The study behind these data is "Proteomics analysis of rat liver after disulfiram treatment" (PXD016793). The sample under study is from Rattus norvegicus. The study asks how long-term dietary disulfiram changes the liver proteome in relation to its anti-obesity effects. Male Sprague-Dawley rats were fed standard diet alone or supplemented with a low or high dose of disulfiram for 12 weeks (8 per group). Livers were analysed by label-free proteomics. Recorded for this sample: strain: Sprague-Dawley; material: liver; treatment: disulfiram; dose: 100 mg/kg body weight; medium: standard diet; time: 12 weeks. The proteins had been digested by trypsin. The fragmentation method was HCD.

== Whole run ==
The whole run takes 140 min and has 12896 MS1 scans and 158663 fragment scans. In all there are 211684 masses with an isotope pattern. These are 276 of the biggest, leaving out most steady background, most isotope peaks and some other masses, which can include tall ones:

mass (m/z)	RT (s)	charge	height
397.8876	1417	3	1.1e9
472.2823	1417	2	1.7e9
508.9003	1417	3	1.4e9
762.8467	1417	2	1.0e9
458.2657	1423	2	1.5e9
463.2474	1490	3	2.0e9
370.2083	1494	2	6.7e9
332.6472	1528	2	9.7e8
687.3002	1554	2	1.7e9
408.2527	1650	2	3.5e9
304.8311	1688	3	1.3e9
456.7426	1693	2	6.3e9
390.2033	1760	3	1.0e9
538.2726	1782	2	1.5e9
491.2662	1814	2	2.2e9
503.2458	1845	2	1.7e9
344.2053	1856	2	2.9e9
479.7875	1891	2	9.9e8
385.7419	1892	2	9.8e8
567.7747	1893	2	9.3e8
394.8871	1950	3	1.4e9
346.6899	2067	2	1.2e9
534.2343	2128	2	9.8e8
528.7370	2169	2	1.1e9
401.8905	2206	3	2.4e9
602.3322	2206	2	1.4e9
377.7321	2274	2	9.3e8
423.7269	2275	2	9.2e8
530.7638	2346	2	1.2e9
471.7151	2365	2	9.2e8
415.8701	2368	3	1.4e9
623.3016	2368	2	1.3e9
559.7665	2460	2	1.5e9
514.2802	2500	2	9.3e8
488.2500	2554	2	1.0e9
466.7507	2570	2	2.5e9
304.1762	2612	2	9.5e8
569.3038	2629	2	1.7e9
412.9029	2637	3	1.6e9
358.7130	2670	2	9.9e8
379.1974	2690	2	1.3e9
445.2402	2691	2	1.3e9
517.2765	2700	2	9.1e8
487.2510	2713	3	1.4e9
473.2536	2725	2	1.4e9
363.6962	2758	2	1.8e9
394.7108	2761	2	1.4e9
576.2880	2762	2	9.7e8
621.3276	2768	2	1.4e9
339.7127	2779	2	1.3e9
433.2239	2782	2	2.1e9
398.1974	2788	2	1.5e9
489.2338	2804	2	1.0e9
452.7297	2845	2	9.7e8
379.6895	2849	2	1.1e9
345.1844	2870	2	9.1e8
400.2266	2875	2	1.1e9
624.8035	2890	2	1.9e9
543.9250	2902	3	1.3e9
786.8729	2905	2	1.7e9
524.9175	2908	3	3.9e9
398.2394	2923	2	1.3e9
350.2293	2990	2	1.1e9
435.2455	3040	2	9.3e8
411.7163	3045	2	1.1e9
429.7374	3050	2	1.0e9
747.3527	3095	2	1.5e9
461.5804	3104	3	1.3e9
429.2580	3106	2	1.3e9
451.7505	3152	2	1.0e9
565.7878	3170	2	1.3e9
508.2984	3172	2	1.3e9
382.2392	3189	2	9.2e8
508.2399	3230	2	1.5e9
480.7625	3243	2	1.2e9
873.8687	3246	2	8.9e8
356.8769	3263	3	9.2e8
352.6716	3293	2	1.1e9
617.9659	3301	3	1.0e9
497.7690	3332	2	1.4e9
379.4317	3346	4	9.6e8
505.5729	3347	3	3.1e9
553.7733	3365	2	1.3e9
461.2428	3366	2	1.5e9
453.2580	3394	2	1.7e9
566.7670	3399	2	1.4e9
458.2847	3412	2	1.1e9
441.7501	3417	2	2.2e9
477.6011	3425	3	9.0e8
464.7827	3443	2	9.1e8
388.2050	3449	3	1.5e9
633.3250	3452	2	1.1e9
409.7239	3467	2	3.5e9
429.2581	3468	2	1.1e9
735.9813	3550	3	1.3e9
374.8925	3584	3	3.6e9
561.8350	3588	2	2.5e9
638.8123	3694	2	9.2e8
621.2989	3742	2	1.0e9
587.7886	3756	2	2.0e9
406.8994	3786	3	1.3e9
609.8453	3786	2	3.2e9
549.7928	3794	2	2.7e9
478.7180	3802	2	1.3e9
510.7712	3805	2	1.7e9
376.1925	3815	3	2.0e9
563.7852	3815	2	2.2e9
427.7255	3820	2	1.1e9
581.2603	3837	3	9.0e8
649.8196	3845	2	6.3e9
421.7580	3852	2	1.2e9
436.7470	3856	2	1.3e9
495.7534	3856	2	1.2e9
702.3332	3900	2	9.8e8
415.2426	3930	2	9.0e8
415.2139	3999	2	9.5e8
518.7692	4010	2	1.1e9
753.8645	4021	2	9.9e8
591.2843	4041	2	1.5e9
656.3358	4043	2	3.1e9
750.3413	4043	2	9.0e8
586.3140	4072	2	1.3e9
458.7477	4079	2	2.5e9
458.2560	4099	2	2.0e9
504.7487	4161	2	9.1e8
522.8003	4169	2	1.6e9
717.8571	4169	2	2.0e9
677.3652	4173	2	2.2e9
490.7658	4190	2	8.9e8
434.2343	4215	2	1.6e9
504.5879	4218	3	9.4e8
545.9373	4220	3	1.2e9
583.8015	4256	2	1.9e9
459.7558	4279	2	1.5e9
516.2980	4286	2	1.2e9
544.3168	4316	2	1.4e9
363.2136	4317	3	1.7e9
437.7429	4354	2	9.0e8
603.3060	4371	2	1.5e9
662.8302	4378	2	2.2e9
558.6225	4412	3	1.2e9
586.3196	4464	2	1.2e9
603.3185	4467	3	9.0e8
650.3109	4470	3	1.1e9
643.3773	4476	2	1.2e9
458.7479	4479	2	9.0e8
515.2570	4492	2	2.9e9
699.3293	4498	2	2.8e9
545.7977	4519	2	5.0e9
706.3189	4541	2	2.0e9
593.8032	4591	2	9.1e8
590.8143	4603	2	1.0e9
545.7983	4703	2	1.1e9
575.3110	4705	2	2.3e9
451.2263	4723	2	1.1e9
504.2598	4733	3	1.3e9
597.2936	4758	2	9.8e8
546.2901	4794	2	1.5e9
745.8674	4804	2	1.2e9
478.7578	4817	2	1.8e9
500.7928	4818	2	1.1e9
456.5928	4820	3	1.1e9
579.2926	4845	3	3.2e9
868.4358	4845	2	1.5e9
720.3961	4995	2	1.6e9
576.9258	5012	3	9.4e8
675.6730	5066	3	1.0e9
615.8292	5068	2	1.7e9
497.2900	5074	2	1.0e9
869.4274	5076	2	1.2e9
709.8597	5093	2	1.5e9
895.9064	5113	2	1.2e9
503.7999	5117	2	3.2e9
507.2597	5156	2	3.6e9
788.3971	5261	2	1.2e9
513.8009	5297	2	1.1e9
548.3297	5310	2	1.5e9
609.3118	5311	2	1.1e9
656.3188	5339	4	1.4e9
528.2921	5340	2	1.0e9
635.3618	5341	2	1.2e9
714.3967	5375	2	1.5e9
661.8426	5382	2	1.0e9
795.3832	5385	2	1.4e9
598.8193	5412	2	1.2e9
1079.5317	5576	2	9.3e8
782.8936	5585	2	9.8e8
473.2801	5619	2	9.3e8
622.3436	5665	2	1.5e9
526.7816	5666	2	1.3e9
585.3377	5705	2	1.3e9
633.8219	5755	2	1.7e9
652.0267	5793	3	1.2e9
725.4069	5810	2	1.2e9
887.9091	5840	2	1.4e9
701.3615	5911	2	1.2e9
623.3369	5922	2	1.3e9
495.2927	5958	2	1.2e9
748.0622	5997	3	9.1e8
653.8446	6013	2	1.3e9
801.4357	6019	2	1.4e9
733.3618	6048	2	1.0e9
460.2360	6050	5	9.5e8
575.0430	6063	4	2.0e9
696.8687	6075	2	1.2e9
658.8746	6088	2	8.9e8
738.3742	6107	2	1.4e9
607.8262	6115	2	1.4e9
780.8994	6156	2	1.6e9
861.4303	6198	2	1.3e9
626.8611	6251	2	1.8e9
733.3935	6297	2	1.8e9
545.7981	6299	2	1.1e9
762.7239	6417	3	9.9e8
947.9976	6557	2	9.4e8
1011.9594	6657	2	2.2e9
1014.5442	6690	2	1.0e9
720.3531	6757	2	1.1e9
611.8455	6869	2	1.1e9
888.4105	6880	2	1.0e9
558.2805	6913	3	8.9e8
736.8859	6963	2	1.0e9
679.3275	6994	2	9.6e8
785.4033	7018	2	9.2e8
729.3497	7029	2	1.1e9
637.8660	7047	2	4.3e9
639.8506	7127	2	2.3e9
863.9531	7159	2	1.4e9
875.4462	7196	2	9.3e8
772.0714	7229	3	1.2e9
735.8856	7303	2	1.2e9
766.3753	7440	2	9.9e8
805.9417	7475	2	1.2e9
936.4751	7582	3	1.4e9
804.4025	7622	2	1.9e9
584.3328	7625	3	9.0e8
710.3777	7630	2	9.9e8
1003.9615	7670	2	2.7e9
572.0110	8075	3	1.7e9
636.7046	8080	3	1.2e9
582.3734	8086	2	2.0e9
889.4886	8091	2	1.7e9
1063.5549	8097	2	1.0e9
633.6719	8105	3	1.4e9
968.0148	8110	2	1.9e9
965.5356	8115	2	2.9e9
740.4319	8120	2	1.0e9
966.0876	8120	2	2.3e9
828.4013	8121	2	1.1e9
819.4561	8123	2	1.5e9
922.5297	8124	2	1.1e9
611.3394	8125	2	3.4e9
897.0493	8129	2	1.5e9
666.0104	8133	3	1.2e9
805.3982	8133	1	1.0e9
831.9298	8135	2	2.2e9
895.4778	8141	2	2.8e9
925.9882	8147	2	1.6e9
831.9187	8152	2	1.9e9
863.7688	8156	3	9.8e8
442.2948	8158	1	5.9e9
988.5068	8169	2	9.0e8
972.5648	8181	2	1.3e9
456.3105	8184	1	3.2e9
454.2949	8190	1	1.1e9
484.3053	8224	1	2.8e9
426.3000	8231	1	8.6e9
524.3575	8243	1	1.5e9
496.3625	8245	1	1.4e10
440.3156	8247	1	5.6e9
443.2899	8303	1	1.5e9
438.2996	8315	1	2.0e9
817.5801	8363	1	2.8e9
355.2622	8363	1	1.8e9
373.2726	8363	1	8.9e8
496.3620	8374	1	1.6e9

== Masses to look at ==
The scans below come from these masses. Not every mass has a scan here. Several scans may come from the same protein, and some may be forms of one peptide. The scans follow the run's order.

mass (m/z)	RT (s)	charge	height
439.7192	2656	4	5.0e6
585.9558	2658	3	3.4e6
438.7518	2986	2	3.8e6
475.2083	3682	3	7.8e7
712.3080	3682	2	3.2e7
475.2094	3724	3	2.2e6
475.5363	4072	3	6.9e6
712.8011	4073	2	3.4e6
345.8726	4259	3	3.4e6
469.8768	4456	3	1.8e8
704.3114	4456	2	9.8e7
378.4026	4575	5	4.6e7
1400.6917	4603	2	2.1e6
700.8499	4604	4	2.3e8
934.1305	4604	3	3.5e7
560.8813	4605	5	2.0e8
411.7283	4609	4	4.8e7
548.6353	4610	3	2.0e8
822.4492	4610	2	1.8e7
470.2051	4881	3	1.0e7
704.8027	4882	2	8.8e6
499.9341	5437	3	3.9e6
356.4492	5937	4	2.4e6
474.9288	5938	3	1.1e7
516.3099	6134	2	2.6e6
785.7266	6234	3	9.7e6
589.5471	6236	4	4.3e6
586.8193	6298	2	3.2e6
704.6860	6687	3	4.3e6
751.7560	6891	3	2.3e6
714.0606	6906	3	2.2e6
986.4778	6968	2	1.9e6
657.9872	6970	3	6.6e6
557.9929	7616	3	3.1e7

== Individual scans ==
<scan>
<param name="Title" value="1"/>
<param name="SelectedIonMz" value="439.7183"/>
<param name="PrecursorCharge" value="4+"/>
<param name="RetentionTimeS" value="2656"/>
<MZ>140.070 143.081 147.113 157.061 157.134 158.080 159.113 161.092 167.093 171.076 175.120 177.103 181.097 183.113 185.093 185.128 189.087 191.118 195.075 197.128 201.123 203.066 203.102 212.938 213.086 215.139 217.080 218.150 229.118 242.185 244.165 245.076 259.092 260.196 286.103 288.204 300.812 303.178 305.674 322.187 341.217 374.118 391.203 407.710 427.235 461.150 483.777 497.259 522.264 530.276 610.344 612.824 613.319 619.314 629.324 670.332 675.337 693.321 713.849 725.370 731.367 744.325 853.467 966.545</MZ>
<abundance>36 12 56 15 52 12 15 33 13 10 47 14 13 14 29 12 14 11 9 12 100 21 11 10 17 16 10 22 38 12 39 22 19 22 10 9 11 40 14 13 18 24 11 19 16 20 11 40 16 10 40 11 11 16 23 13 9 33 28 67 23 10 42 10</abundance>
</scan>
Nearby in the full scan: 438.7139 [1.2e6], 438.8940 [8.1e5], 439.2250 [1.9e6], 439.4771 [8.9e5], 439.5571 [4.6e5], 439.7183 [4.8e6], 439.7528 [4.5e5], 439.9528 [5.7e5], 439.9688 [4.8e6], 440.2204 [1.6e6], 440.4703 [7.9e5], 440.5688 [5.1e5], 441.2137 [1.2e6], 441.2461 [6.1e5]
Candidates:
1. VETSDEEIKDLH(+57.02)QR	very likely
Protein: Epoxide hydrolase 1 (Ephx1, P07687)
Fragment assignments:
y1: 175.12
a2: 201.12
b2: 229.12
y2: 303.18
y4²⁺: 305.67
internal DEE: 374.12
y6²⁺: 427.24
internal SDEE: 461.15
y7²⁺: 483.78
y3: 497.26
y4: 610.34
y9²⁺: 612.82
y10²⁺: 670.33
y11²⁺: 713.85
y5: 725.37
y6: 853.47
y7: 966.55

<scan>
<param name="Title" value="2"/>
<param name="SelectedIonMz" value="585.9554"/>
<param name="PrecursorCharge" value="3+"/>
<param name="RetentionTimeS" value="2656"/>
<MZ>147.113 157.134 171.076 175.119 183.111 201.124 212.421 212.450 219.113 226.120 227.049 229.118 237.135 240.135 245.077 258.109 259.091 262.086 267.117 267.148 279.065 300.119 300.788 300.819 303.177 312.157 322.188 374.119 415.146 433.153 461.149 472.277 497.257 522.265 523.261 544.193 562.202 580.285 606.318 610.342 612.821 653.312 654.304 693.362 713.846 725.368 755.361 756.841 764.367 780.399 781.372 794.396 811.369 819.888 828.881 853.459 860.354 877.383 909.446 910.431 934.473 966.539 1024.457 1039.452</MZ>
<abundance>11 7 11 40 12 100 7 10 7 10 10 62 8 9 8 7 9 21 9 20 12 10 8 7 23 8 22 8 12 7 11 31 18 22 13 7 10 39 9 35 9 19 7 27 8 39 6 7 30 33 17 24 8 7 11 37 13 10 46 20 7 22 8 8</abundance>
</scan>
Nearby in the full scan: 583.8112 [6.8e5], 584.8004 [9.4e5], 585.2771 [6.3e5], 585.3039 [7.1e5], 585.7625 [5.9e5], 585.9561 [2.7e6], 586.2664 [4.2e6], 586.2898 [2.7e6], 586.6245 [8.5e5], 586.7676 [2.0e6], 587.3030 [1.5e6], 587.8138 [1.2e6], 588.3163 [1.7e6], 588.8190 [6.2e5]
Same neutral mass as scan 1, in a different charge state and at about the same time. Recurring here: scan 1's y2, y3, y4, y5, y6, y7, y9²⁺ and y11²⁺.
Candidates:
1. VETSDEEIKDLH(+57.02)QR	very likely
Protein: Epoxide hydrolase 1 (Ephx1, P07687)
Fragment assignments:
y1: 175.12
a2: 201.12
b2: 229.12
internal DE: 245.08
internal EE: 259.09
y2: 303.18
b3-H2O: 312.16
internal DEE: 374.12
internal ETSD: 433.15
internal SDEE: 461.15
y3: 497.26
parent-NH3³⁺: 580.29
y4: 610.34
y9²⁺: 612.82
y11²⁺: 713.85
y5: 725.37
y12-H2O²⁺: 755.36
y12²⁺: 764.37
y13-H2O²⁺: 819.89
y13²⁺: 828.88
y6: 853.46
y7: 966.54

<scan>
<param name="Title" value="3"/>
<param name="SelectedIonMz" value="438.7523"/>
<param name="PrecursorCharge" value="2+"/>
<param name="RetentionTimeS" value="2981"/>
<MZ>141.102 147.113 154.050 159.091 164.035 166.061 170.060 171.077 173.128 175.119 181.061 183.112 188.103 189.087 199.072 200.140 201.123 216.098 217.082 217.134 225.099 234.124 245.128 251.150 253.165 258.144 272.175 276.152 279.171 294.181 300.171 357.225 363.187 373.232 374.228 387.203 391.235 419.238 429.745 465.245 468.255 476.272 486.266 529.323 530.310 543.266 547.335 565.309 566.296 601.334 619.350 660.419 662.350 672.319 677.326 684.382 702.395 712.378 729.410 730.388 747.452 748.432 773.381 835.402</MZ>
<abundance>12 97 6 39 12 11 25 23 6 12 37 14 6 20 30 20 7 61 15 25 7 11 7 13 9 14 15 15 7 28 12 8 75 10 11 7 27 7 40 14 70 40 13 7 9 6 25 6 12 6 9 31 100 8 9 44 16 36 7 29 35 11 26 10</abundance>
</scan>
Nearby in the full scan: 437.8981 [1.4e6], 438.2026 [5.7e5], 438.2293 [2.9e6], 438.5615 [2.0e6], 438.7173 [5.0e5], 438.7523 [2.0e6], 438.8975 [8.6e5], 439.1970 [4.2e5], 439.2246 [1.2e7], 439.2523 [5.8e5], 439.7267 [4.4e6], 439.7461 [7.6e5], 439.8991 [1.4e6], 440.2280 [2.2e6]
Candidates:
1. ESIRPFK	near certain
Protein: Epoxide hydrolase 1 (Ephx1, P07687)
Fragment assignments:
y1: 147.11
a2: 189.09
b2-H2O: 199.07
b2: 217.08
y2: 294.18
internal SIR: 357.23
y6²⁺: 374.23
y3: 391.24
parent-H2O²⁺: 429.75
b4-H2O: 468.26
b4: 486.27
y4-H2O: 529.32
y4-NH3: 530.31
y4: 547.34
b5-H2O: 565.31
b5-NH3: 566.30
y5: 660.42
a6: 702.40
b6-H2O: 712.38
b6: 730.39
y6: 747.45

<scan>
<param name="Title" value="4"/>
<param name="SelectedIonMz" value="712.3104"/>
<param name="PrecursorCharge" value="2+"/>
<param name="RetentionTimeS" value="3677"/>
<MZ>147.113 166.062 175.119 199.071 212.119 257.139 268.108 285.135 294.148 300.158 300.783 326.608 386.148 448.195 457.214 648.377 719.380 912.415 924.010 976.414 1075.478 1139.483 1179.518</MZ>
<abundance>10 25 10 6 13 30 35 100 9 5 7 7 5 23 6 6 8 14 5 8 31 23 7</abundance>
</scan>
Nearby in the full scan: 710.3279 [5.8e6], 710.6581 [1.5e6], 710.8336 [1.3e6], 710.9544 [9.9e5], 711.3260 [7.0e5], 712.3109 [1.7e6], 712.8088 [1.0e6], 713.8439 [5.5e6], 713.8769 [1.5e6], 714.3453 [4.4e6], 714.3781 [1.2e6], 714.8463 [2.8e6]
Candidates:
1. FHYGFNSNYM(+15.99)K	near certain
Protein: Epoxide hydrolase 1 (Ephx1, P07687)
Fragment assignments:
y1: 147.11
a2: 257.14
b2: 285.14
y2: 294.15
b3: 448.20
y3: 457.21
y8-CH4SO: 912.42
y8: 976.41
y9-CH4SO: 1075.48
y9: 1139.48

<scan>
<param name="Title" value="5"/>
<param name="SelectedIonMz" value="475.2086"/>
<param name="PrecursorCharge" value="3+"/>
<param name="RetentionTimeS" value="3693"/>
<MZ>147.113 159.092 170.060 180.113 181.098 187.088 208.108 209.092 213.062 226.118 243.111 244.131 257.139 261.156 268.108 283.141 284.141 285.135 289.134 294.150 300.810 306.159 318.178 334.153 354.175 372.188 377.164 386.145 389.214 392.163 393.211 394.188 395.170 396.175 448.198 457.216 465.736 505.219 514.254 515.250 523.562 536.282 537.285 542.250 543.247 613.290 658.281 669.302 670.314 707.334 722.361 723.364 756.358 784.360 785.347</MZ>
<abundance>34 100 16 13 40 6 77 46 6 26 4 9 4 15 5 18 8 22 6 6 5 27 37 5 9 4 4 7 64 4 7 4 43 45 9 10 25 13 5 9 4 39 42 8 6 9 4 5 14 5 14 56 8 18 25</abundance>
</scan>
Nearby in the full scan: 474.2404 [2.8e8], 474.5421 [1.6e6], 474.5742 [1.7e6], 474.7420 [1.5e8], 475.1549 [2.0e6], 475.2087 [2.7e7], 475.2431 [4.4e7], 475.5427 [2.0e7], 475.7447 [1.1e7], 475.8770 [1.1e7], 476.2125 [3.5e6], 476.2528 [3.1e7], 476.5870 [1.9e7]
The same neutral mass as scan 4, in a different charge state and at about the same time. Shared peaks include that scan's b2, b3, y1, y2 and y3.
Candidates:
1. FHYGFNSNYM(+15.99)K	very likely
Protein: Epoxide hydrolase 1 (Ephx1, P07687)
Fragment assignments:
y1: 147.11
a2: 257.14
b2: 285.14
y2: 294.15
y3-CH4SO: 393.21
b3: 448.20
y3: 457.22
b4: 505.22
y5: 658.28
Likely interfering peptide: QPWFAGNK, charge 2, m/z 474.24; its peaks: b2 226.12, y2 261.16, y3 318.18, y4 389.21, y5 536.28, y6 722.36

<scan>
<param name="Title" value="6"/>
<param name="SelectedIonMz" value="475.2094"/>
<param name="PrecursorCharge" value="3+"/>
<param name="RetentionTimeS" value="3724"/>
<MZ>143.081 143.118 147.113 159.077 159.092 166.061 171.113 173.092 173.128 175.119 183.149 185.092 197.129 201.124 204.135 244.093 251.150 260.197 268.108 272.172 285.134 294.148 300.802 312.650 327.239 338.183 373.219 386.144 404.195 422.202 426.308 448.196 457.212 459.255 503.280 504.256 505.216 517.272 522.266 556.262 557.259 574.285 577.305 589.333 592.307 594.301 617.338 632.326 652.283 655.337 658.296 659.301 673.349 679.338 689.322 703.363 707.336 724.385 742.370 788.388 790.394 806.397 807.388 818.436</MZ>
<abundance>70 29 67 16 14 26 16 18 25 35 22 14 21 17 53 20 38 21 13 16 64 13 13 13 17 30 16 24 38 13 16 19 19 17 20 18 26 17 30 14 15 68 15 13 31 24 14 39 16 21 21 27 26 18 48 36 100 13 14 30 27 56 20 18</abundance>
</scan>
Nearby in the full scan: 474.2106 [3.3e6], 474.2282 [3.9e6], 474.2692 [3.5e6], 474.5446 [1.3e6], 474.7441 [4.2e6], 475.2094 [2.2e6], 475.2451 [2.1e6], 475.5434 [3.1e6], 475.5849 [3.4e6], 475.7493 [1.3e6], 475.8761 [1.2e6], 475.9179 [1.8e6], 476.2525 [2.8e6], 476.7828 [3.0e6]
Same neutral mass as scan 4, in a different charge state. Shared peaks include scan 4's b2, b3, y1, y2 and y3.
Candidates:
1. FHYGFNSNYM(+15.99)K	very likely
Protein: Epoxide hydrolase 1 (Ephx1, P07687)
Fragment assignments:
y1: 147.11
b2: 285.13
y2: 294.15
b3: 448.20
y3: 457.21
b4: 505.22
b5: 652.28
y5: 658.30
Likely interfering peptide: LHSPSLSAEENLK, charge 3, m/z 475.58; its peaks: b2 251.15, y2 260.20, b3 338.18, y4 503.28, b5 522.27, y5 632.33, y6 703.36, y7 790.39

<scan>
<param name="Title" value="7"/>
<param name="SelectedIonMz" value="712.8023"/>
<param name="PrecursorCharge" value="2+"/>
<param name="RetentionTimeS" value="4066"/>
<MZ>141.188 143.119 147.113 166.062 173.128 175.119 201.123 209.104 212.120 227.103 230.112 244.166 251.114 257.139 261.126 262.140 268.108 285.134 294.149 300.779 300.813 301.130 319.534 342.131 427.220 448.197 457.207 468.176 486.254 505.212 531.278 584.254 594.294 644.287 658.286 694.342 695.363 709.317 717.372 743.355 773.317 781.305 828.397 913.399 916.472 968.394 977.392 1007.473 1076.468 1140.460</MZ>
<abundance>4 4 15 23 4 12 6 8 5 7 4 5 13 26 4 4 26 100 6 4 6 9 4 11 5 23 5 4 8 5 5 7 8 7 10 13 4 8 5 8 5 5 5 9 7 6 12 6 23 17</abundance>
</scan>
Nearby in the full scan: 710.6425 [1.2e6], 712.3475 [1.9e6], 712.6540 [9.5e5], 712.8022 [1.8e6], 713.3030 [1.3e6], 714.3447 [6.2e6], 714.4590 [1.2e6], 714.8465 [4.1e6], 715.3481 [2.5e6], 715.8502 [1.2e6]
Against scan 6, this peptide measures about 0.98 Da heavier. The peaks in common include scan 6's b2, b3, b4, y1, y2, y3 and y5.
Candidates:
1. FHYGFN(+0.98)SNYM(+15.99)K	very likely
2. FHYGFNSN(+0.98)YM(+15.99)K	long shot
The site of the modification is ambiguous.
Protein: Epoxide hydrolase 1 (Ephx1, P07687)
Fragment assignments for the leading candidate:
y1: 147.11
a2: 257.14
b2: 285.13
y2: 294.15
internal HY: 301.13
b3: 448.20
y3: 457.21
b4: 505.21
y5: 658.29
y6-CH4SO: 709.32
y6: 773.32
y8-CH4SO: 913.40
b8: 968.39
y8: 977.39
y9-CH4SO: 1076.47
y9: 1140.46

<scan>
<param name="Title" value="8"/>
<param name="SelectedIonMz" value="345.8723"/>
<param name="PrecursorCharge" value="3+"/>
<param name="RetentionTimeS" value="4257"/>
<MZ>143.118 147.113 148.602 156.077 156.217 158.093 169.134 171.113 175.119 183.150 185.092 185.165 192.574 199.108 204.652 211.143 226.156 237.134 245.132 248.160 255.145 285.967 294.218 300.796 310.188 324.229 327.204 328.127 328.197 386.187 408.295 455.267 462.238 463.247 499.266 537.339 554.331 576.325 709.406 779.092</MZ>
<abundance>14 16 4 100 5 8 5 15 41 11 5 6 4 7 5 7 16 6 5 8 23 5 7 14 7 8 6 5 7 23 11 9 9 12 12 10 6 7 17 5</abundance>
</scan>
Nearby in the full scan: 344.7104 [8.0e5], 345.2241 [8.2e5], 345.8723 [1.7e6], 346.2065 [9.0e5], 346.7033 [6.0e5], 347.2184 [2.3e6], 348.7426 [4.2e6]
Candidates:
1. TPKPLLMVH	near certain
Protein: Epoxide hydrolase 1 (Ephx1, P07687)
Fragment assignments:
y1: 156.08
a2: 171.11
internal PL-CO: 183.15
b2: 199.11
internal PL: 211.14
internal PK: 226.16
y2-H2O: 237.13
internal LM: 245.13
y2: 255.15
internal PLL: 324.23
b3: 327.20
y3: 386.19
internal PLLM: 455.27
y4: 499.27
b5: 537.34
y6: 709.41

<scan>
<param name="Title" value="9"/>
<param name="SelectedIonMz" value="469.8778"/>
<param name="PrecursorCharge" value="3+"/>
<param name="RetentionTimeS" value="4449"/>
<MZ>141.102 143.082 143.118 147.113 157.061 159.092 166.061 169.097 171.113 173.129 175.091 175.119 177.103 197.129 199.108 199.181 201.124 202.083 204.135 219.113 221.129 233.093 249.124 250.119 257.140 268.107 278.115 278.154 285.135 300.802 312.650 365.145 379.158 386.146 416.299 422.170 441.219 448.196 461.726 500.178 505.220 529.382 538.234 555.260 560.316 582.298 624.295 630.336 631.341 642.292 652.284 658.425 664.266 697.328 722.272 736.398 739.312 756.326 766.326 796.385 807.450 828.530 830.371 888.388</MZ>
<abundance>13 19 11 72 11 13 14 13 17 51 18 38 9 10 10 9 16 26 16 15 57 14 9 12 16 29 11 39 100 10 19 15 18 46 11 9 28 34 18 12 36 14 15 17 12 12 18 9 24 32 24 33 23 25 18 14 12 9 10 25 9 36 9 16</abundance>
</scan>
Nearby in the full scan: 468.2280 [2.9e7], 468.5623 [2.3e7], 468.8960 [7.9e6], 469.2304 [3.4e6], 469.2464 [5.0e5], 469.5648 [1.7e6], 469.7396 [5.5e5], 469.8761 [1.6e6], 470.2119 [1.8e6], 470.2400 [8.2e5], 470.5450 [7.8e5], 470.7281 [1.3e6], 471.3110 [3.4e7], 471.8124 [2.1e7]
Against scan 5, the neutral mass is about 15.99 Da lighter. The peaks in common include scan 5's b2, b3, b4 and y1. Moved by the same mass: scan 5's y2 to 278.15, y3 to 441.22, y5 to 642.29.
Candidates:
1. FHYGFNSNYMK	near certain
Protein: Epoxide hydrolase 1 (Ephx1, P07687)
Fragment assignments:
y1: 147.11
a2: 257.14
y2: 278.15
b2: 285.14
internal SNY: 365.15
y3: 441.22
b3: 448.20
b4: 505.22
y4-NH3: 538.23
y4: 555.26
a5: 624.30
y5: 642.29
b5: 652.28
y6-NH3: 739.31
b6: 766.33

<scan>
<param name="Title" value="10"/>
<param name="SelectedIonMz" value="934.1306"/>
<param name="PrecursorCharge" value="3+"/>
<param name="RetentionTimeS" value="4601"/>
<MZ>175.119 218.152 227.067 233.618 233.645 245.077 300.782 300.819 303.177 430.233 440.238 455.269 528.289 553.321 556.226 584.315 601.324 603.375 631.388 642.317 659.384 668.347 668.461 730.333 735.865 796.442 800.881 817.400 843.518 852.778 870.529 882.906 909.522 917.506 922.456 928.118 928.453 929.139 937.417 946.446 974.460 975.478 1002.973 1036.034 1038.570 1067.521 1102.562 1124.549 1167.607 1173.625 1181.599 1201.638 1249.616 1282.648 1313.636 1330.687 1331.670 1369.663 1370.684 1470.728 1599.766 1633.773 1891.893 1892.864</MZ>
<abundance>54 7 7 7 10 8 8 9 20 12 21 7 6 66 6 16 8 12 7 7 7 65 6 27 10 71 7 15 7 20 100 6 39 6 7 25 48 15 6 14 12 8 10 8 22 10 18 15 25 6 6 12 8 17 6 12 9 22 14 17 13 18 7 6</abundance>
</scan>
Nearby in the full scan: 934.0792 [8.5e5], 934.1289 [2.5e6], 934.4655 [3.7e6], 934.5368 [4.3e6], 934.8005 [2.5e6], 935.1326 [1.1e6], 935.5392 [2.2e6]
Candidates:
1. EDESIRPFKVETSDEEIKDLHQR	near certain
Protein: Epoxide hydrolase 1 (Ephx1, P07687)
Fragment assignments:
y1: 175.12
b2-H2O: 227.07
b2: 245.08
y2: 303.18
y3: 440.24
y7²⁺: 455.27
y4: 553.32
b5-H2O: 556.23
y9²⁺: 584.32
b10²⁺: 601.32
y5: 668.35
b6: 730.33
y12²⁺: 735.87
y6: 796.44
b14²⁺: 817.40
y21³⁺: 852.78
y7: 909.52
parent-H2O³⁺: 928.12
parent-NH3³⁺: 928.45
b16-H2O²⁺: 937.42
b16²⁺: 946.45
b8: 974.46
b17²⁺: 1002.97
y17²⁺: 1036.03
y8: 1038.57
b9: 1102.56
b19²⁺: 1124.55
y9: 1167.61
a10: 1173.63
b10: 1201.64
b21²⁺: 1249.62
y10: 1282.65
b22²⁺: 1313.64
b11: 1330.69
y11: 1369.66
y12: 1470.73
y13: 1599.77
b14: 1633.77
b16: 1891.89

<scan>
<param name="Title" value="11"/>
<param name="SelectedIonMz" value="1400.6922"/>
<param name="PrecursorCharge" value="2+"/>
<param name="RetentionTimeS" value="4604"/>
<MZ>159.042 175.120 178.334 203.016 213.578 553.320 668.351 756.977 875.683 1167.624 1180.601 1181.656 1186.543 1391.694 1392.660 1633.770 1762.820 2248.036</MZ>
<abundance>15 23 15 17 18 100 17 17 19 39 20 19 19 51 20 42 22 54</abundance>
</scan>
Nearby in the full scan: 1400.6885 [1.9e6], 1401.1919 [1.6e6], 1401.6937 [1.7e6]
Same neutral mass as scan 10, in a different charge state and at about the same time. Recurring here: that scan's b14, y1, y4, y5 and y9.
Candidates:
1. EDESIRPFKVETSDEEIKDLHQR	toss-up
Protein: Epoxide hydrolase 1 (Ephx1, P07687), if the peptide is right
Fragment assignments:
y1: 175.12
y4: 553.32
y5: 668.35
y9: 1167.62
parent-H2O²⁺: 1391.69
b14: 1633.77
b15: 1762.82
b19: 2248.04

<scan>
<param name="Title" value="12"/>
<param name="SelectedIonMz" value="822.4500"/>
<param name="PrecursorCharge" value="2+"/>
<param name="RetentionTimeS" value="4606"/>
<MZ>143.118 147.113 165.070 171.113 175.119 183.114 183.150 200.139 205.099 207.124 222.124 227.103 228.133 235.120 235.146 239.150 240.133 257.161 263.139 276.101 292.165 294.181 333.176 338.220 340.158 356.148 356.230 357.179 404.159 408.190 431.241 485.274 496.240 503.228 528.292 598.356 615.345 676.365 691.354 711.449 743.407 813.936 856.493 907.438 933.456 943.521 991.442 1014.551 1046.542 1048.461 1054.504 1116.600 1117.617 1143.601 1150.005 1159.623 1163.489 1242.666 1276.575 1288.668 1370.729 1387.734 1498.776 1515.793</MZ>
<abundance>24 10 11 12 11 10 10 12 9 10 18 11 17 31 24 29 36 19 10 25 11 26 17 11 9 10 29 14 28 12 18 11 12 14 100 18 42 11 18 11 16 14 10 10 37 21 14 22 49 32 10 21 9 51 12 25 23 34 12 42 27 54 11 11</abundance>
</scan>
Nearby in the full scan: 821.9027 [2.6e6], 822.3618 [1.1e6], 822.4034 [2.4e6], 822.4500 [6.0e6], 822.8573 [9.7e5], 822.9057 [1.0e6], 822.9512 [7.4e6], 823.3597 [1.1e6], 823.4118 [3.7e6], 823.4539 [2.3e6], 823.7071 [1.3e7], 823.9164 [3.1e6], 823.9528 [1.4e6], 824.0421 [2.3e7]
Candidates:
1. KQVEILNQYPHFK	near certain
Protein: Epoxide hydrolase 1 (Ephx1, P07687)
Fragment assignments:
y1: 147.11
internal QV-CO: 200.14
internal PH-CO: 207.12
internal QV: 228.13
internal PH: 235.12
b2-H2O: 239.15
b2-NH3: 240.13
b2: 257.16
y2: 294.18
b3-H2O: 338.22
b3: 356.23
internal QVE: 357.18
y3: 431.24
b4: 485.27
y4: 528.29
b5: 598.36
y5: 691.35
parent-NH3²⁺: 813.94
y7: 933.46
y8: 1046.54
b9: 1116.60
y9: 1159.62
y10: 1288.67
y11: 1387.73
y12-NH3: 1498.78
y12: 1515.79
Likely interfering peptide: M(+15.99)QQVEASLQPETLR, charge 2, m/z 823.42; its peaks: y1 175.12, b2 276.10, b3 404.16, b4 503.23, y5 615.35, y6 743.41, y7 856.49, y8 943.52, y9 1014.55, y10 1143.60, y11 1242.67, y12 1370.73

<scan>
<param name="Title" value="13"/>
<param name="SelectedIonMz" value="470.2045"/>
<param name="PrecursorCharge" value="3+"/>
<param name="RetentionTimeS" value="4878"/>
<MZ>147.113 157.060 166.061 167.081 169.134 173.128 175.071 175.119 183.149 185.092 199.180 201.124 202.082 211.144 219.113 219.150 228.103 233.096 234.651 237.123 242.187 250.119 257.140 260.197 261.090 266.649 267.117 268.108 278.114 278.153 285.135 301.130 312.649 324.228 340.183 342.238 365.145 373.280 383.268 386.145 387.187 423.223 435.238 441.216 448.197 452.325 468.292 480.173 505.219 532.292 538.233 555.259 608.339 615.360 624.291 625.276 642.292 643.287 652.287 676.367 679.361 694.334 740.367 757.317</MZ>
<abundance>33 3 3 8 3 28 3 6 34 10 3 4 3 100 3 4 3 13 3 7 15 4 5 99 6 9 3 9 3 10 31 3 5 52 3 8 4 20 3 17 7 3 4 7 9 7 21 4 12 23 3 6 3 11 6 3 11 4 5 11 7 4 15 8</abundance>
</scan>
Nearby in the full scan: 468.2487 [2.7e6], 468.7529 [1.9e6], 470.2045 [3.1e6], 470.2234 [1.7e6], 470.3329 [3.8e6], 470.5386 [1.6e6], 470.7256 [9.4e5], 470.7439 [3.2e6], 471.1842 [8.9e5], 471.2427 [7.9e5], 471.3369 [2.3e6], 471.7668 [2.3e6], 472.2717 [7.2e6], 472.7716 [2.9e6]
Relative to scan 9, the neutral mass is about 0.98 Da heavier. Shared peaks include scan 9's b3, b4, b5, y1, y2, y3, y4 and y5.
Candidates:
1. FHYGFN(+0.98)SNYMK	near certain
Protein: Epoxide hydrolase 1 (Ephx1, P07687)
Fragment assignments:
y1: 147.11
a2: 257.14
y2: 278.15
b2: 285.14
y3: 441.22
b3: 448.20
b4: 505.22
y4-NH3: 538.23
y4: 555.26
a5: 624.29
y5: 642.29
b5: 652.29
y6: 757.32

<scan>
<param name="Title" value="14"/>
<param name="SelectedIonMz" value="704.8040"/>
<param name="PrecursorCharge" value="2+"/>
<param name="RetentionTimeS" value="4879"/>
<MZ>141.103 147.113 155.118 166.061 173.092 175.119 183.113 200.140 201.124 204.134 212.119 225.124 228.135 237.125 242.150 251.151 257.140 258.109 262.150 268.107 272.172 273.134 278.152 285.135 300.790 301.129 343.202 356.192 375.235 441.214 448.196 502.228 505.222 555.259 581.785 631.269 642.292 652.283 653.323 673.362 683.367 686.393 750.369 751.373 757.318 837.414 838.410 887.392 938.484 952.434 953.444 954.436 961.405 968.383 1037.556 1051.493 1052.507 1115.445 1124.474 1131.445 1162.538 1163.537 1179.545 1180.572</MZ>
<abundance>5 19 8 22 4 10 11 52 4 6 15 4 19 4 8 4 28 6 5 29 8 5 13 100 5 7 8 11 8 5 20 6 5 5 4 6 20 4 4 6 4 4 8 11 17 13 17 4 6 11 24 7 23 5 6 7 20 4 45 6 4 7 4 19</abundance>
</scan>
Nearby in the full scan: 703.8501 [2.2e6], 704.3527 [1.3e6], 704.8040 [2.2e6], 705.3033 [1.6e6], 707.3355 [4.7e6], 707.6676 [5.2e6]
The same neutral mass as scan 13, at another charge and at about the same time. The peaks in common include that scan's b4, b5, y1, y2, y3, y4, y5 and y6.
Candidates:
1. FHYGFN(+0.98)SNYMK	near certain
Protein: Epoxide hydrolase 1 (Ephx1, P07687)
Fragment assignments:
y1: 147.11
a2: 257.14
internal HY-CO: 273.13
y2: 278.15
b2: 285.14
internal HY: 301.13
y3: 441.21
b3: 448.20
b4: 505.22
y4: 555.26
y10²⁺: 631.27
y5: 642.29
b5: 652.28
y6: 757.32
y8: 961.41
b8: 968.38
y9: 1124.47
b9: 1131.45

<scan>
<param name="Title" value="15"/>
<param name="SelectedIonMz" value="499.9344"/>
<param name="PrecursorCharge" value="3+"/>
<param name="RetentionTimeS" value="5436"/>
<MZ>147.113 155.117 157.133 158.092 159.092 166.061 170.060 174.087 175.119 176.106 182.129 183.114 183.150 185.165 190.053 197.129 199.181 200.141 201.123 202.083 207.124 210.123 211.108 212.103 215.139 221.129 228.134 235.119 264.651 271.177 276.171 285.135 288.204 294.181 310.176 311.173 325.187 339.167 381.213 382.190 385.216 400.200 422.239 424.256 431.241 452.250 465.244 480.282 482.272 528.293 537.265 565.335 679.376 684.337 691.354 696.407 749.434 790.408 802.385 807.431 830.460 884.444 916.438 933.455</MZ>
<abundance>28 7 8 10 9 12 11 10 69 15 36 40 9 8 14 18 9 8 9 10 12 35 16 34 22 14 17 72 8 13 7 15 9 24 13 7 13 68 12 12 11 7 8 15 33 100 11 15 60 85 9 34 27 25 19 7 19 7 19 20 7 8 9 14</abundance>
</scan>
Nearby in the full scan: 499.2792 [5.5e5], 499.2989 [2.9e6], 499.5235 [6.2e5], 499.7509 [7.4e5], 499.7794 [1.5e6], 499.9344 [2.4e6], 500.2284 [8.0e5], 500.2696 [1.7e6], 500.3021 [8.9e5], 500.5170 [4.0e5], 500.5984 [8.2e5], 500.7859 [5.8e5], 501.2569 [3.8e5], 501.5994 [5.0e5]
Against scan 12, the neutral mass is about 146.10 Da lighter. The peaks in common include that scan's y1, y2, y3, y4, y5 and y7. Shifted by that mass: scan 12's b4 to 339.17 (b3 here), b5 to 452.25 (b4 here).
Candidates:
1. QVE(-18.01)ILNQYPHFK	very likely
Protein: Epoxide hydrolase 1 (Ephx1, P07687)
Fragment assignments:
y1: 147.11
a2: 200.14
internal PH-CO: 207.12
b2-H2O: 210.12
b2-NH3: 211.11
b2: 228.13
internal PH: 235.12
y4²⁺: 264.65
y2-H2O: 276.17
internal HF: 285.14
y2: 294.18
a3: 311.17
b3: 339.17
internal PHF: 382.19
a4: 424.26
y3: 431.24
b4: 452.25
y4: 528.29
b5: 565.34
b6: 679.38
y5: 691.35
b7-NH3: 790.41
y6-NH3: 802.39
b7: 807.43
y7-NH3: 916.44
y7: 933.46

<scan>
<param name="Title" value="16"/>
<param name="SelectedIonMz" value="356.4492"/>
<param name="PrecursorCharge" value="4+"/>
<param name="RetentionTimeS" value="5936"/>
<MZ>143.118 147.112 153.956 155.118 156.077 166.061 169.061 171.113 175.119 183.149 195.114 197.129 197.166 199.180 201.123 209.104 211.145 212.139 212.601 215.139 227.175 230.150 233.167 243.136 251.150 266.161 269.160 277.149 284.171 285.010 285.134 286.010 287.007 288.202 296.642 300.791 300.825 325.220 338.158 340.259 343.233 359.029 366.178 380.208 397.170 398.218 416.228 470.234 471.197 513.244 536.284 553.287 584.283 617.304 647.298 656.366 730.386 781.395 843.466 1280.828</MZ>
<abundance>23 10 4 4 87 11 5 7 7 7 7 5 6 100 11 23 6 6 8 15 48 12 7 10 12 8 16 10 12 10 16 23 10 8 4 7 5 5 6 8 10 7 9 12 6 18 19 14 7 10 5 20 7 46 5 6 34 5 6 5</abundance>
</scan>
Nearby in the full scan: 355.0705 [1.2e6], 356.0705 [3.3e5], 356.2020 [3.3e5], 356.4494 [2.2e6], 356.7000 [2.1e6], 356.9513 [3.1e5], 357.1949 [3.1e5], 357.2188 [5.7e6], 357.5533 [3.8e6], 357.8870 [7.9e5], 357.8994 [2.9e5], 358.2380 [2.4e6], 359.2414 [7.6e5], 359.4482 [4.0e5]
Candidates:
1. TKIEGLDIHFIH	near certain
Protein: Epoxide hydrolase 1 (Ephx1, P07687)
Fragment assignments:
y1: 156.08
b2-H2O: 212.14
b2: 230.15
y2-H2O: 251.15
y2: 269.16
y4²⁺: 277.15
b3-H2O: 325.22
b3: 343.23
internal DIH: 366.18
y3-H2O: 398.22
y3: 416.23
internal DIHF: 513.24
y4: 553.29
y6: 781.40

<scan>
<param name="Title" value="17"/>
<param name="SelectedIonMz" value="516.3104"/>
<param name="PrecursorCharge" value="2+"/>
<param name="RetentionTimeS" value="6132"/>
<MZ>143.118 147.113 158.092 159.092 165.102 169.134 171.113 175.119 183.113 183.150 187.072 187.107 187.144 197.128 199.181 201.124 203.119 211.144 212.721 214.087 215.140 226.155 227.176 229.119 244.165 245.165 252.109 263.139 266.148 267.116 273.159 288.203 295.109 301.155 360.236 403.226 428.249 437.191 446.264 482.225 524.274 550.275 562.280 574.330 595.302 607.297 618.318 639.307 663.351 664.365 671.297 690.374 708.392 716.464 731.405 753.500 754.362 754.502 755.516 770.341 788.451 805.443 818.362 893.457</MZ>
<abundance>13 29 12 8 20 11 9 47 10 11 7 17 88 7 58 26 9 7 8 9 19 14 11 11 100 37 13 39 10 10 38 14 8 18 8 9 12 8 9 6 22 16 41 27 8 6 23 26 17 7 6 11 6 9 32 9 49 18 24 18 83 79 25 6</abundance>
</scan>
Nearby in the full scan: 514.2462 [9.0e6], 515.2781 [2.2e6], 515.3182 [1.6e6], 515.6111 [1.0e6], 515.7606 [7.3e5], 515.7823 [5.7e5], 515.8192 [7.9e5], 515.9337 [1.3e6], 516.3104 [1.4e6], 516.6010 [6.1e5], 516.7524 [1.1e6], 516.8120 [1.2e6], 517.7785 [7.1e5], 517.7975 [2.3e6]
Candidates:
1. IIPLLTDPK, carrying a sodium ion in place of a proton (+21.982 Da) at an undetermined site	very likely
Protein: Epoxide hydrolase 1 (Ephx1, P07687)
Fragment assignments:
y1: 147.11
a2: 199.18
y2-H2O: 226.16
b2: 227.18
y2: 244.17
y7²⁺: 403.23
y4: 482.23
internal PLLTD(+21.98): 562.28
y5: 595.30
y6-H2O: 690.37
y6: 708.39
b7: 788.45
y7: 805.44

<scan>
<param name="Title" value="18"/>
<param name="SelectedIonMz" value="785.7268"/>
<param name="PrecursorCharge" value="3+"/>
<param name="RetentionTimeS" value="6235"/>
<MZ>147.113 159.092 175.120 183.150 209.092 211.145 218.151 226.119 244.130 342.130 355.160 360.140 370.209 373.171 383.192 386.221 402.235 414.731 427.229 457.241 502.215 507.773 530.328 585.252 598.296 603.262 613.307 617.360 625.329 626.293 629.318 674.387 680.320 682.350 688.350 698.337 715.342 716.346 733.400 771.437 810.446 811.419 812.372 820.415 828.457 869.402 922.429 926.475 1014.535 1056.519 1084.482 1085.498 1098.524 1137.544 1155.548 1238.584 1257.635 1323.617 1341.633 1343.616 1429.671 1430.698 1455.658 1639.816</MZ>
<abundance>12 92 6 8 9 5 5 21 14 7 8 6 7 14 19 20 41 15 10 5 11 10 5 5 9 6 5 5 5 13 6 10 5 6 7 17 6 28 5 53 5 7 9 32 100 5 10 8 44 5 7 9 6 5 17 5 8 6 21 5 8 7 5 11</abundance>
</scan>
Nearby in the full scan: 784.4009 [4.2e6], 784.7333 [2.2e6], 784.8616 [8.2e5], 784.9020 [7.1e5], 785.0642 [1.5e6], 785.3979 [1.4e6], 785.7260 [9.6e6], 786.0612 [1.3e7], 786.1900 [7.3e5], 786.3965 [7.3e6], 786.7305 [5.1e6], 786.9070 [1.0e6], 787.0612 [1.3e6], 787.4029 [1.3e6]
Candidates:
1. DKEETLPLGDGWWGPGSKPSAK	near certain
Protein: Epoxide hydrolase 1 (Ephx1, P07687)
Fragment assignments:
y1: 147.11
Imm-W: 159.09
internal LP-CO: 183.15
internal LP: 211.15
y2: 218.15
b2-H2O: 226.12
b2: 244.13
internal EET-H2O: 342.13
b3-H2O: 355.16
internal EET: 360.14
internal PGSK: 370.21
b3: 373.17
internal PLGD: 383.19
y8²⁺: 386.22
y4: 402.24
y9²⁺: 414.73
b4: 502.22
y10²⁺: 507.77
y5: 530.33
b5-H2O: 585.25
b5: 603.26
y6: 617.36
internal PLGDGW: 626.29
y12²⁺: 629.32
y7: 674.39
a6: 688.35
b6-H2O: 698.34
y14²⁺: 715.34
b6: 716.35
y8: 771.44
y9-H2O: 810.45
y9-NH3: 811.42
y16²⁺: 820.42
y9: 828.46
b8: 926.48
y10: 1014.54
y20²⁺: 1056.52
b10: 1098.52
b11-H2O: 1137.54
b11: 1155.55
y12: 1257.64
b12-H2O: 1323.62
b12: 1341.63
y14: 1429.67
y16: 1639.82

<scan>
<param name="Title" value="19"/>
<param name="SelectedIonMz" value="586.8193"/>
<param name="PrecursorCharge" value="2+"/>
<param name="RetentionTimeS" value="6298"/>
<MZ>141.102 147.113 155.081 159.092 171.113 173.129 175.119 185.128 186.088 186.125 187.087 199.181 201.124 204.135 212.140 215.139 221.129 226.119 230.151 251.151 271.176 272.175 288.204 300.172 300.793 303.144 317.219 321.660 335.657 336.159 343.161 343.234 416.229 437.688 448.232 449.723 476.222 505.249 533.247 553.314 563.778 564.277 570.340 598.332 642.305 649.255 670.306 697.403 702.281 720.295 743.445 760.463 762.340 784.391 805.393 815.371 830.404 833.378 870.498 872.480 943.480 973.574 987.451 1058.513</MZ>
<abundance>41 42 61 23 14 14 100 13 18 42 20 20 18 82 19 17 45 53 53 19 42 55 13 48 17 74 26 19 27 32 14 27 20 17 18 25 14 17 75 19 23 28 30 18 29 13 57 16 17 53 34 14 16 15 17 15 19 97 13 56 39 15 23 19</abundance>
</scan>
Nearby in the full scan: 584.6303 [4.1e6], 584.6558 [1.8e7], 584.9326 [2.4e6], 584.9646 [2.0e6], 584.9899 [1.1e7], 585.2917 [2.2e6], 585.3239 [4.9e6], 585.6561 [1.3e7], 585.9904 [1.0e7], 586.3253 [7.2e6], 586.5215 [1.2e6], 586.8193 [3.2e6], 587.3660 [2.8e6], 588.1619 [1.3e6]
Candidates:
1. TKIEGLDIHF	toss-up
Protein: Epoxide hydrolase 1 (Ephx1, P07687), if the peptide is right
Fragment assignments:
b2-H2O: 212.14
b2: 230.15
y2: 303.14
b3: 343.23
y3: 416.23
y7: 830.40
b8: 870.50
y8: 943.48

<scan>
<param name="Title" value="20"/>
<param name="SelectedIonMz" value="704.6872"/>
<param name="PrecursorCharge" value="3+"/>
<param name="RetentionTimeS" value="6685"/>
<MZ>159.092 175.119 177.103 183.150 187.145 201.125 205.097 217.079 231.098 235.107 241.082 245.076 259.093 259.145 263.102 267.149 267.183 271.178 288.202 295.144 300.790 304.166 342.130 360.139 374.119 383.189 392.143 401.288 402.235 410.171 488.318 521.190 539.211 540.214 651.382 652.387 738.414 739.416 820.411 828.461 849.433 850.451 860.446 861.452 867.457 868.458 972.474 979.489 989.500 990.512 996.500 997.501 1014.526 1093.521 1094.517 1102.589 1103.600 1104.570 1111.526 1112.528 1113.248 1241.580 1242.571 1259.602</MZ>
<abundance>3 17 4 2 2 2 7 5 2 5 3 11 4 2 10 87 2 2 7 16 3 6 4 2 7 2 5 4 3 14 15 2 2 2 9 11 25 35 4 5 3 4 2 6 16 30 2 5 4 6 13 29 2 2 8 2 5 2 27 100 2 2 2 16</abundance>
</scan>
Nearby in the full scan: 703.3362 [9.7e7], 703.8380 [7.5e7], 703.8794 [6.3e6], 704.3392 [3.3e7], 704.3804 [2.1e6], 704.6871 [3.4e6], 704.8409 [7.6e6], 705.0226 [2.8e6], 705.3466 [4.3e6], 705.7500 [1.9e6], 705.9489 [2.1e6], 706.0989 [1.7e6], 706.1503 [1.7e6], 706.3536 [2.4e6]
Against scan 18, this peptide measures about 243.12 Da lighter. Shared peaks include that scan's y4, y9, y10 and y16²⁺. Shifted by that mass: scan 18's b4 to 259.09 (b2 here), b5 to 360.14 (b3 here).
Candidates:
1. EETLPLGDGWWGPGSKPSAK	very likely
Protein: Epoxide hydrolase 1 (Ephx1, P07687)
Fragment assignments:
Imm-W: 159.09
y2-NH3: 201.13
a2: 231.10
b2-H2O: 241.08
b2: 259.09
b3-H2O: 342.13
b3: 360.14
y4: 402.24
y16²⁺: 820.41
y9: 828.46
y17-NH3²⁺: 868.46
y10-NH3: 997.50
y10: 1014.53
Likely interfering peptide: FFDEESYSLLR, charge 2, m/z 703.34; its peaks: y1 175.12, y2 288.20, b2 295.14, y3 401.29, b3 410.17, y4 488.32, b4 539.21, y5 651.38, y6 738.41, y7 867.46, y8 996.50, y9 1111.53

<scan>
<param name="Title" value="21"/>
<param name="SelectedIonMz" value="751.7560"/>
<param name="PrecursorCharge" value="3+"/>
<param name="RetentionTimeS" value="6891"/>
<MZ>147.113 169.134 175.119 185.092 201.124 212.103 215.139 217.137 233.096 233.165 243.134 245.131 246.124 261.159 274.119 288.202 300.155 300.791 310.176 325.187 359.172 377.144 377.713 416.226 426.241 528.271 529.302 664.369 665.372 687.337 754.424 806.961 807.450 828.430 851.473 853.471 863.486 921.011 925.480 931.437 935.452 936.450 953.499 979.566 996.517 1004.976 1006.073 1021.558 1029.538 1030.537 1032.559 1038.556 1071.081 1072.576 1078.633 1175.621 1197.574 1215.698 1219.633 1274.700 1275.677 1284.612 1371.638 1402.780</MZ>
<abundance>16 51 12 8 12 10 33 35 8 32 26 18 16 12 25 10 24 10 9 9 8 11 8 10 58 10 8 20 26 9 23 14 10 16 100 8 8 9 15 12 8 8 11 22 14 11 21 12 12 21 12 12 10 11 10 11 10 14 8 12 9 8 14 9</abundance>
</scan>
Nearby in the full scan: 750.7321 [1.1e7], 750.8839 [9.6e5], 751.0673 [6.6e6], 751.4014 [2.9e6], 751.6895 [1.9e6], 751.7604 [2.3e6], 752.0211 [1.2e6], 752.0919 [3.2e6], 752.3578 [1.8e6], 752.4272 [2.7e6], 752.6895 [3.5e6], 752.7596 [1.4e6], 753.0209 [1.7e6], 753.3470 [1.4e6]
Candidates:
1. IEGLDIHFIHVKPPQLPSGR	near certain
Protein: Epoxide hydrolase 1 (Ephx1, P07687)
Fragment assignments:
y1: 175.12
internal PS: 185.09
a2: 215.14
internal FI-CO: 233.17
b2: 243.13
internal FI: 261.16
b3: 300.16
y7²⁺: 377.71
y4: 416.23
y8²⁺: 426.24
b5: 528.27
y5: 529.30
y7: 754.42
y14²⁺: 806.96
y8: 851.47
y15²⁺: 863.49
y16²⁺: 921.01
b8: 925.48
y9: 979.57
y18²⁺: 1006.07
b9: 1038.56
y10: 1078.63
b10: 1175.62
y11: 1215.70
b11: 1274.70
b12: 1402.78

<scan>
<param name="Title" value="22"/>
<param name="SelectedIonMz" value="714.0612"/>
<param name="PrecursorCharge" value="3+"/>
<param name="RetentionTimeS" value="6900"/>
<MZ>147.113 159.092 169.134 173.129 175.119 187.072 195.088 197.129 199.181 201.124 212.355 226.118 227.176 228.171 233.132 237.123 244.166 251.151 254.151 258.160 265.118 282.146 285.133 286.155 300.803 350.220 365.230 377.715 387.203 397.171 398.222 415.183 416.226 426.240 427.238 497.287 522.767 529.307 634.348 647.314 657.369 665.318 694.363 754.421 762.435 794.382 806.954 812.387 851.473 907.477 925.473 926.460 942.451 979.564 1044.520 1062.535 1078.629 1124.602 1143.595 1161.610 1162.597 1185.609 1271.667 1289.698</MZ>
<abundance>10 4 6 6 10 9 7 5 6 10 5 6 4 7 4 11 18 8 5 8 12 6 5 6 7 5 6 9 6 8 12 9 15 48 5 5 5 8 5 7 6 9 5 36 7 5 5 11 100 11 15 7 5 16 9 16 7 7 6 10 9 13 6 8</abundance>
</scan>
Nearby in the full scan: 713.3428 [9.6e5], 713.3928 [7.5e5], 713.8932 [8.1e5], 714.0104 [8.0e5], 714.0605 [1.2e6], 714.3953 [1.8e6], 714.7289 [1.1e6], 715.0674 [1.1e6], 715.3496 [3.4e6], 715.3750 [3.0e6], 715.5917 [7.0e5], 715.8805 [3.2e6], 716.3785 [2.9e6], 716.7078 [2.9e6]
Relative to scan 21, this peptide measures about 113.08 Da lighter. Recurring here: scan 21's y5, y7, y7²⁺, y8, y8²⁺, y9, y10 and y14²⁺. Shifted by that mass: that scan's b3 to 187.07 (b2 here), b5 to 415.18 (b4 here), b8 to 812.39 (b7 here), b9 to 925.47 (b8 here), b10 to 1062.54 (b9 here).
Candidates:
1. EGLDIHFIHVKPPQLPSGR	near certain
Protein: Epoxide hydrolase 1 (Ephx1, P07687)
Fragment assignments:
y1: 175.12
b2: 187.07
internal PQ: 226.12
internal VK: 228.17
internal IH: 251.15
b3-H2O: 282.15
internal HF: 285.13
internal IHV: 350.22
internal HVK: 365.23
y7²⁺: 377.72
b4-H2O: 397.17
y4-H2O: 398.22
b4: 415.18
y4: 416.23
y8²⁺: 426.24
internal FIHV: 497.29
b9-H2O²⁺: 522.77
y5: 529.31
b6-H2O: 647.31
y6: 657.37
b6: 665.32
y7: 754.42
b7-H2O: 794.38
y14²⁺: 806.95
b7: 812.39
y8: 851.47
b8-H2O: 907.48
b8: 925.47
y9: 979.56
b9-H2O: 1044.52
b9: 1062.54
y10: 1078.63
b10-H2O: 1143.60
b10: 1161.61
b11-H2O: 1271.67
b11: 1289.70

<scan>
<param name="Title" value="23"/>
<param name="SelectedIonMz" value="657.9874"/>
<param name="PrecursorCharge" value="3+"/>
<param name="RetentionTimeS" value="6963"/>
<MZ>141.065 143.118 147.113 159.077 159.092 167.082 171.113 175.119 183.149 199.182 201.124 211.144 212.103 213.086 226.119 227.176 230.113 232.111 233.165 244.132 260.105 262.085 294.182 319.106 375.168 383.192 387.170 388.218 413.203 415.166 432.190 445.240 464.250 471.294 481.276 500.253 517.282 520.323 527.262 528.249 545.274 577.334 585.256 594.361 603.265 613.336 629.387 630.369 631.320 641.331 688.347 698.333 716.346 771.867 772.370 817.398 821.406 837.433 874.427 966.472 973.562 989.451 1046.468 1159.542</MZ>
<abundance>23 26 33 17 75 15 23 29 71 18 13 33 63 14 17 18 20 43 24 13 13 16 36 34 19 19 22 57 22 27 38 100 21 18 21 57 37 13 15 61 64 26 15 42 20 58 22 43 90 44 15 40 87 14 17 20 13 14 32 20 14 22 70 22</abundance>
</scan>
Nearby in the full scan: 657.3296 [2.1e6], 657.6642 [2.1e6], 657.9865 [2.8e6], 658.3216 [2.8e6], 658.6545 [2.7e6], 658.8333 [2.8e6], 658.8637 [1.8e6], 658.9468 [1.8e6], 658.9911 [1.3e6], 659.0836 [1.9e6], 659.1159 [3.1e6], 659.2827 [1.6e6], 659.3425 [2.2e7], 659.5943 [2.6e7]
Relative to scan 18, this peptide measures about 383.22 Da lighter. Shared peaks include that scan's b2, b5, b6 and y1. Shifted by that mass: scan 18's y8 to 388.22 (y4 here), y9 to 445.24 (y5 here), y10 to 631.32 (y6 here), y12 to 874.43 (y8 here), y14 to 1046.47 (y10 here).
Candidates:
1. DKEETLPLGDGWWGPGSK	near certain
Protein: Epoxide hydrolase 1 (Ephx1, P07687)
Fragment assignments:
y1: 147.11
Imm-W: 159.09
internal GPG: 212.10
b2-H2O: 226.12
b2: 244.13
internal PLGD: 383.19
y4: 388.22
y5: 445.24
b5-H2O: 585.26
b5: 603.27
y6: 631.32
a6: 688.35
b6-H2O: 698.33
b6: 716.35
y7: 817.40
y8: 874.43
b9-NH3: 966.47
y9: 989.45
y10: 1046.47
y11: 1159.54

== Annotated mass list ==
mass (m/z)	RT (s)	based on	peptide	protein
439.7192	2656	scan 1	VETSDEEIKDLH(+57.02)QR	Ephx1
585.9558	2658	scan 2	VETSDEEIKDLH(+57.02)QR	Ephx1
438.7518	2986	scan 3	ESIRPFK	Ephx1
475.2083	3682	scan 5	FHYGFNSNYM(+15.99)K	Ephx1
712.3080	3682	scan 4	FHYGFNSNYM(+15.99)K	Ephx1
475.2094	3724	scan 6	FHYGFNSNYM(+15.99)K	Ephx1
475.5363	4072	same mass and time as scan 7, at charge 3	FHYGFN(+0.98)SNYM(+15.99)K (site uncertain)	Ephx1
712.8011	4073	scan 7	FHYGFN(+0.98)SNYM(+15.99)K (site uncertain)	Ephx1
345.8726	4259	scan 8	TPKPLLMVH	Ephx1
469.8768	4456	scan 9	FHYGFNSNYMK	Ephx1
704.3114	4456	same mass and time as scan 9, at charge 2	FHYGFNSNYMK	Ephx1
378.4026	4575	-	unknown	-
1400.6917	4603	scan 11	EDESIRPFKVETSDEEIKDLHQR (uncertain)	Ephx1, if the peptide is right
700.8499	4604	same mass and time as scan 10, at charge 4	EDESIRPFKVETSDEEIKDLHQR	Ephx1
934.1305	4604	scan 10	EDESIRPFKVETSDEEIKDLHQR	Ephx1
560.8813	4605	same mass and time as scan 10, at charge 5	EDESIRPFKVETSDEEIKDLHQR	Ephx1
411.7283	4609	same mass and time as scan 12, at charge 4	KQVEILNQYPHFK	Ephx1
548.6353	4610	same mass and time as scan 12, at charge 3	KQVEILNQYPHFK	Ephx1
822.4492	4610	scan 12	KQVEILNQYPHFK	Ephx1
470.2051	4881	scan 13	FHYGFN(+0.98)SNYMK	Ephx1
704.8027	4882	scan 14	FHYGFN(+0.98)SNYMK	Ephx1
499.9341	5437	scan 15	QVE(-18.01)ILNQYPHFK	Ephx1
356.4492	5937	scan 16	TKIEGLDIHFIH	Ephx1
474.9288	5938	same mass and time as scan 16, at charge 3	TKIEGLDIHFIH	Ephx1
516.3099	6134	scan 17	IIPLLTDPK, carrying a sodium ion in place of a proton (+21.982 Da) at an undetermined site	Ephx1
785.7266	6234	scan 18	DKEETLPLGDGWWGPGSKPSAK	Ephx1
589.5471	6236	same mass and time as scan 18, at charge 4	DKEETLPLGDGWWGPGSKPSAK	Ephx1
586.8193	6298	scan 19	TKIEGLDIHF (only a guess)	Ephx1, if the peptide is right
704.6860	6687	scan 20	EETLPLGDGWWGPGSKPSAK	Ephx1
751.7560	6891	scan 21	IEGLDIHFIHVKPPQLPSGR	Ephx1
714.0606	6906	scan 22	EGLDIHFIHVKPPQLPSGR	Ephx1
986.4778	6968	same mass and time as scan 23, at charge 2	DKEETLPLGDGWWGPGSK	Ephx1
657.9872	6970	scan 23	DKEETLPLGDGWWGPGSK	Ephx1
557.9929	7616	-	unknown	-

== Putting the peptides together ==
- Scans 1, 2, 3, 4, 5, 6, 7, 8, 9, 10, 12, 13, 14, 15, 16, 17, 18, 20, 21, 22 and 23: 14 peptides of Epoxide hydrolase 1 (Ephx1, P07687). These scans cover residues 22-66, 81-91, 105-148 and 160-168 of its 455 residues. Scans 11 and 19 may belong here too.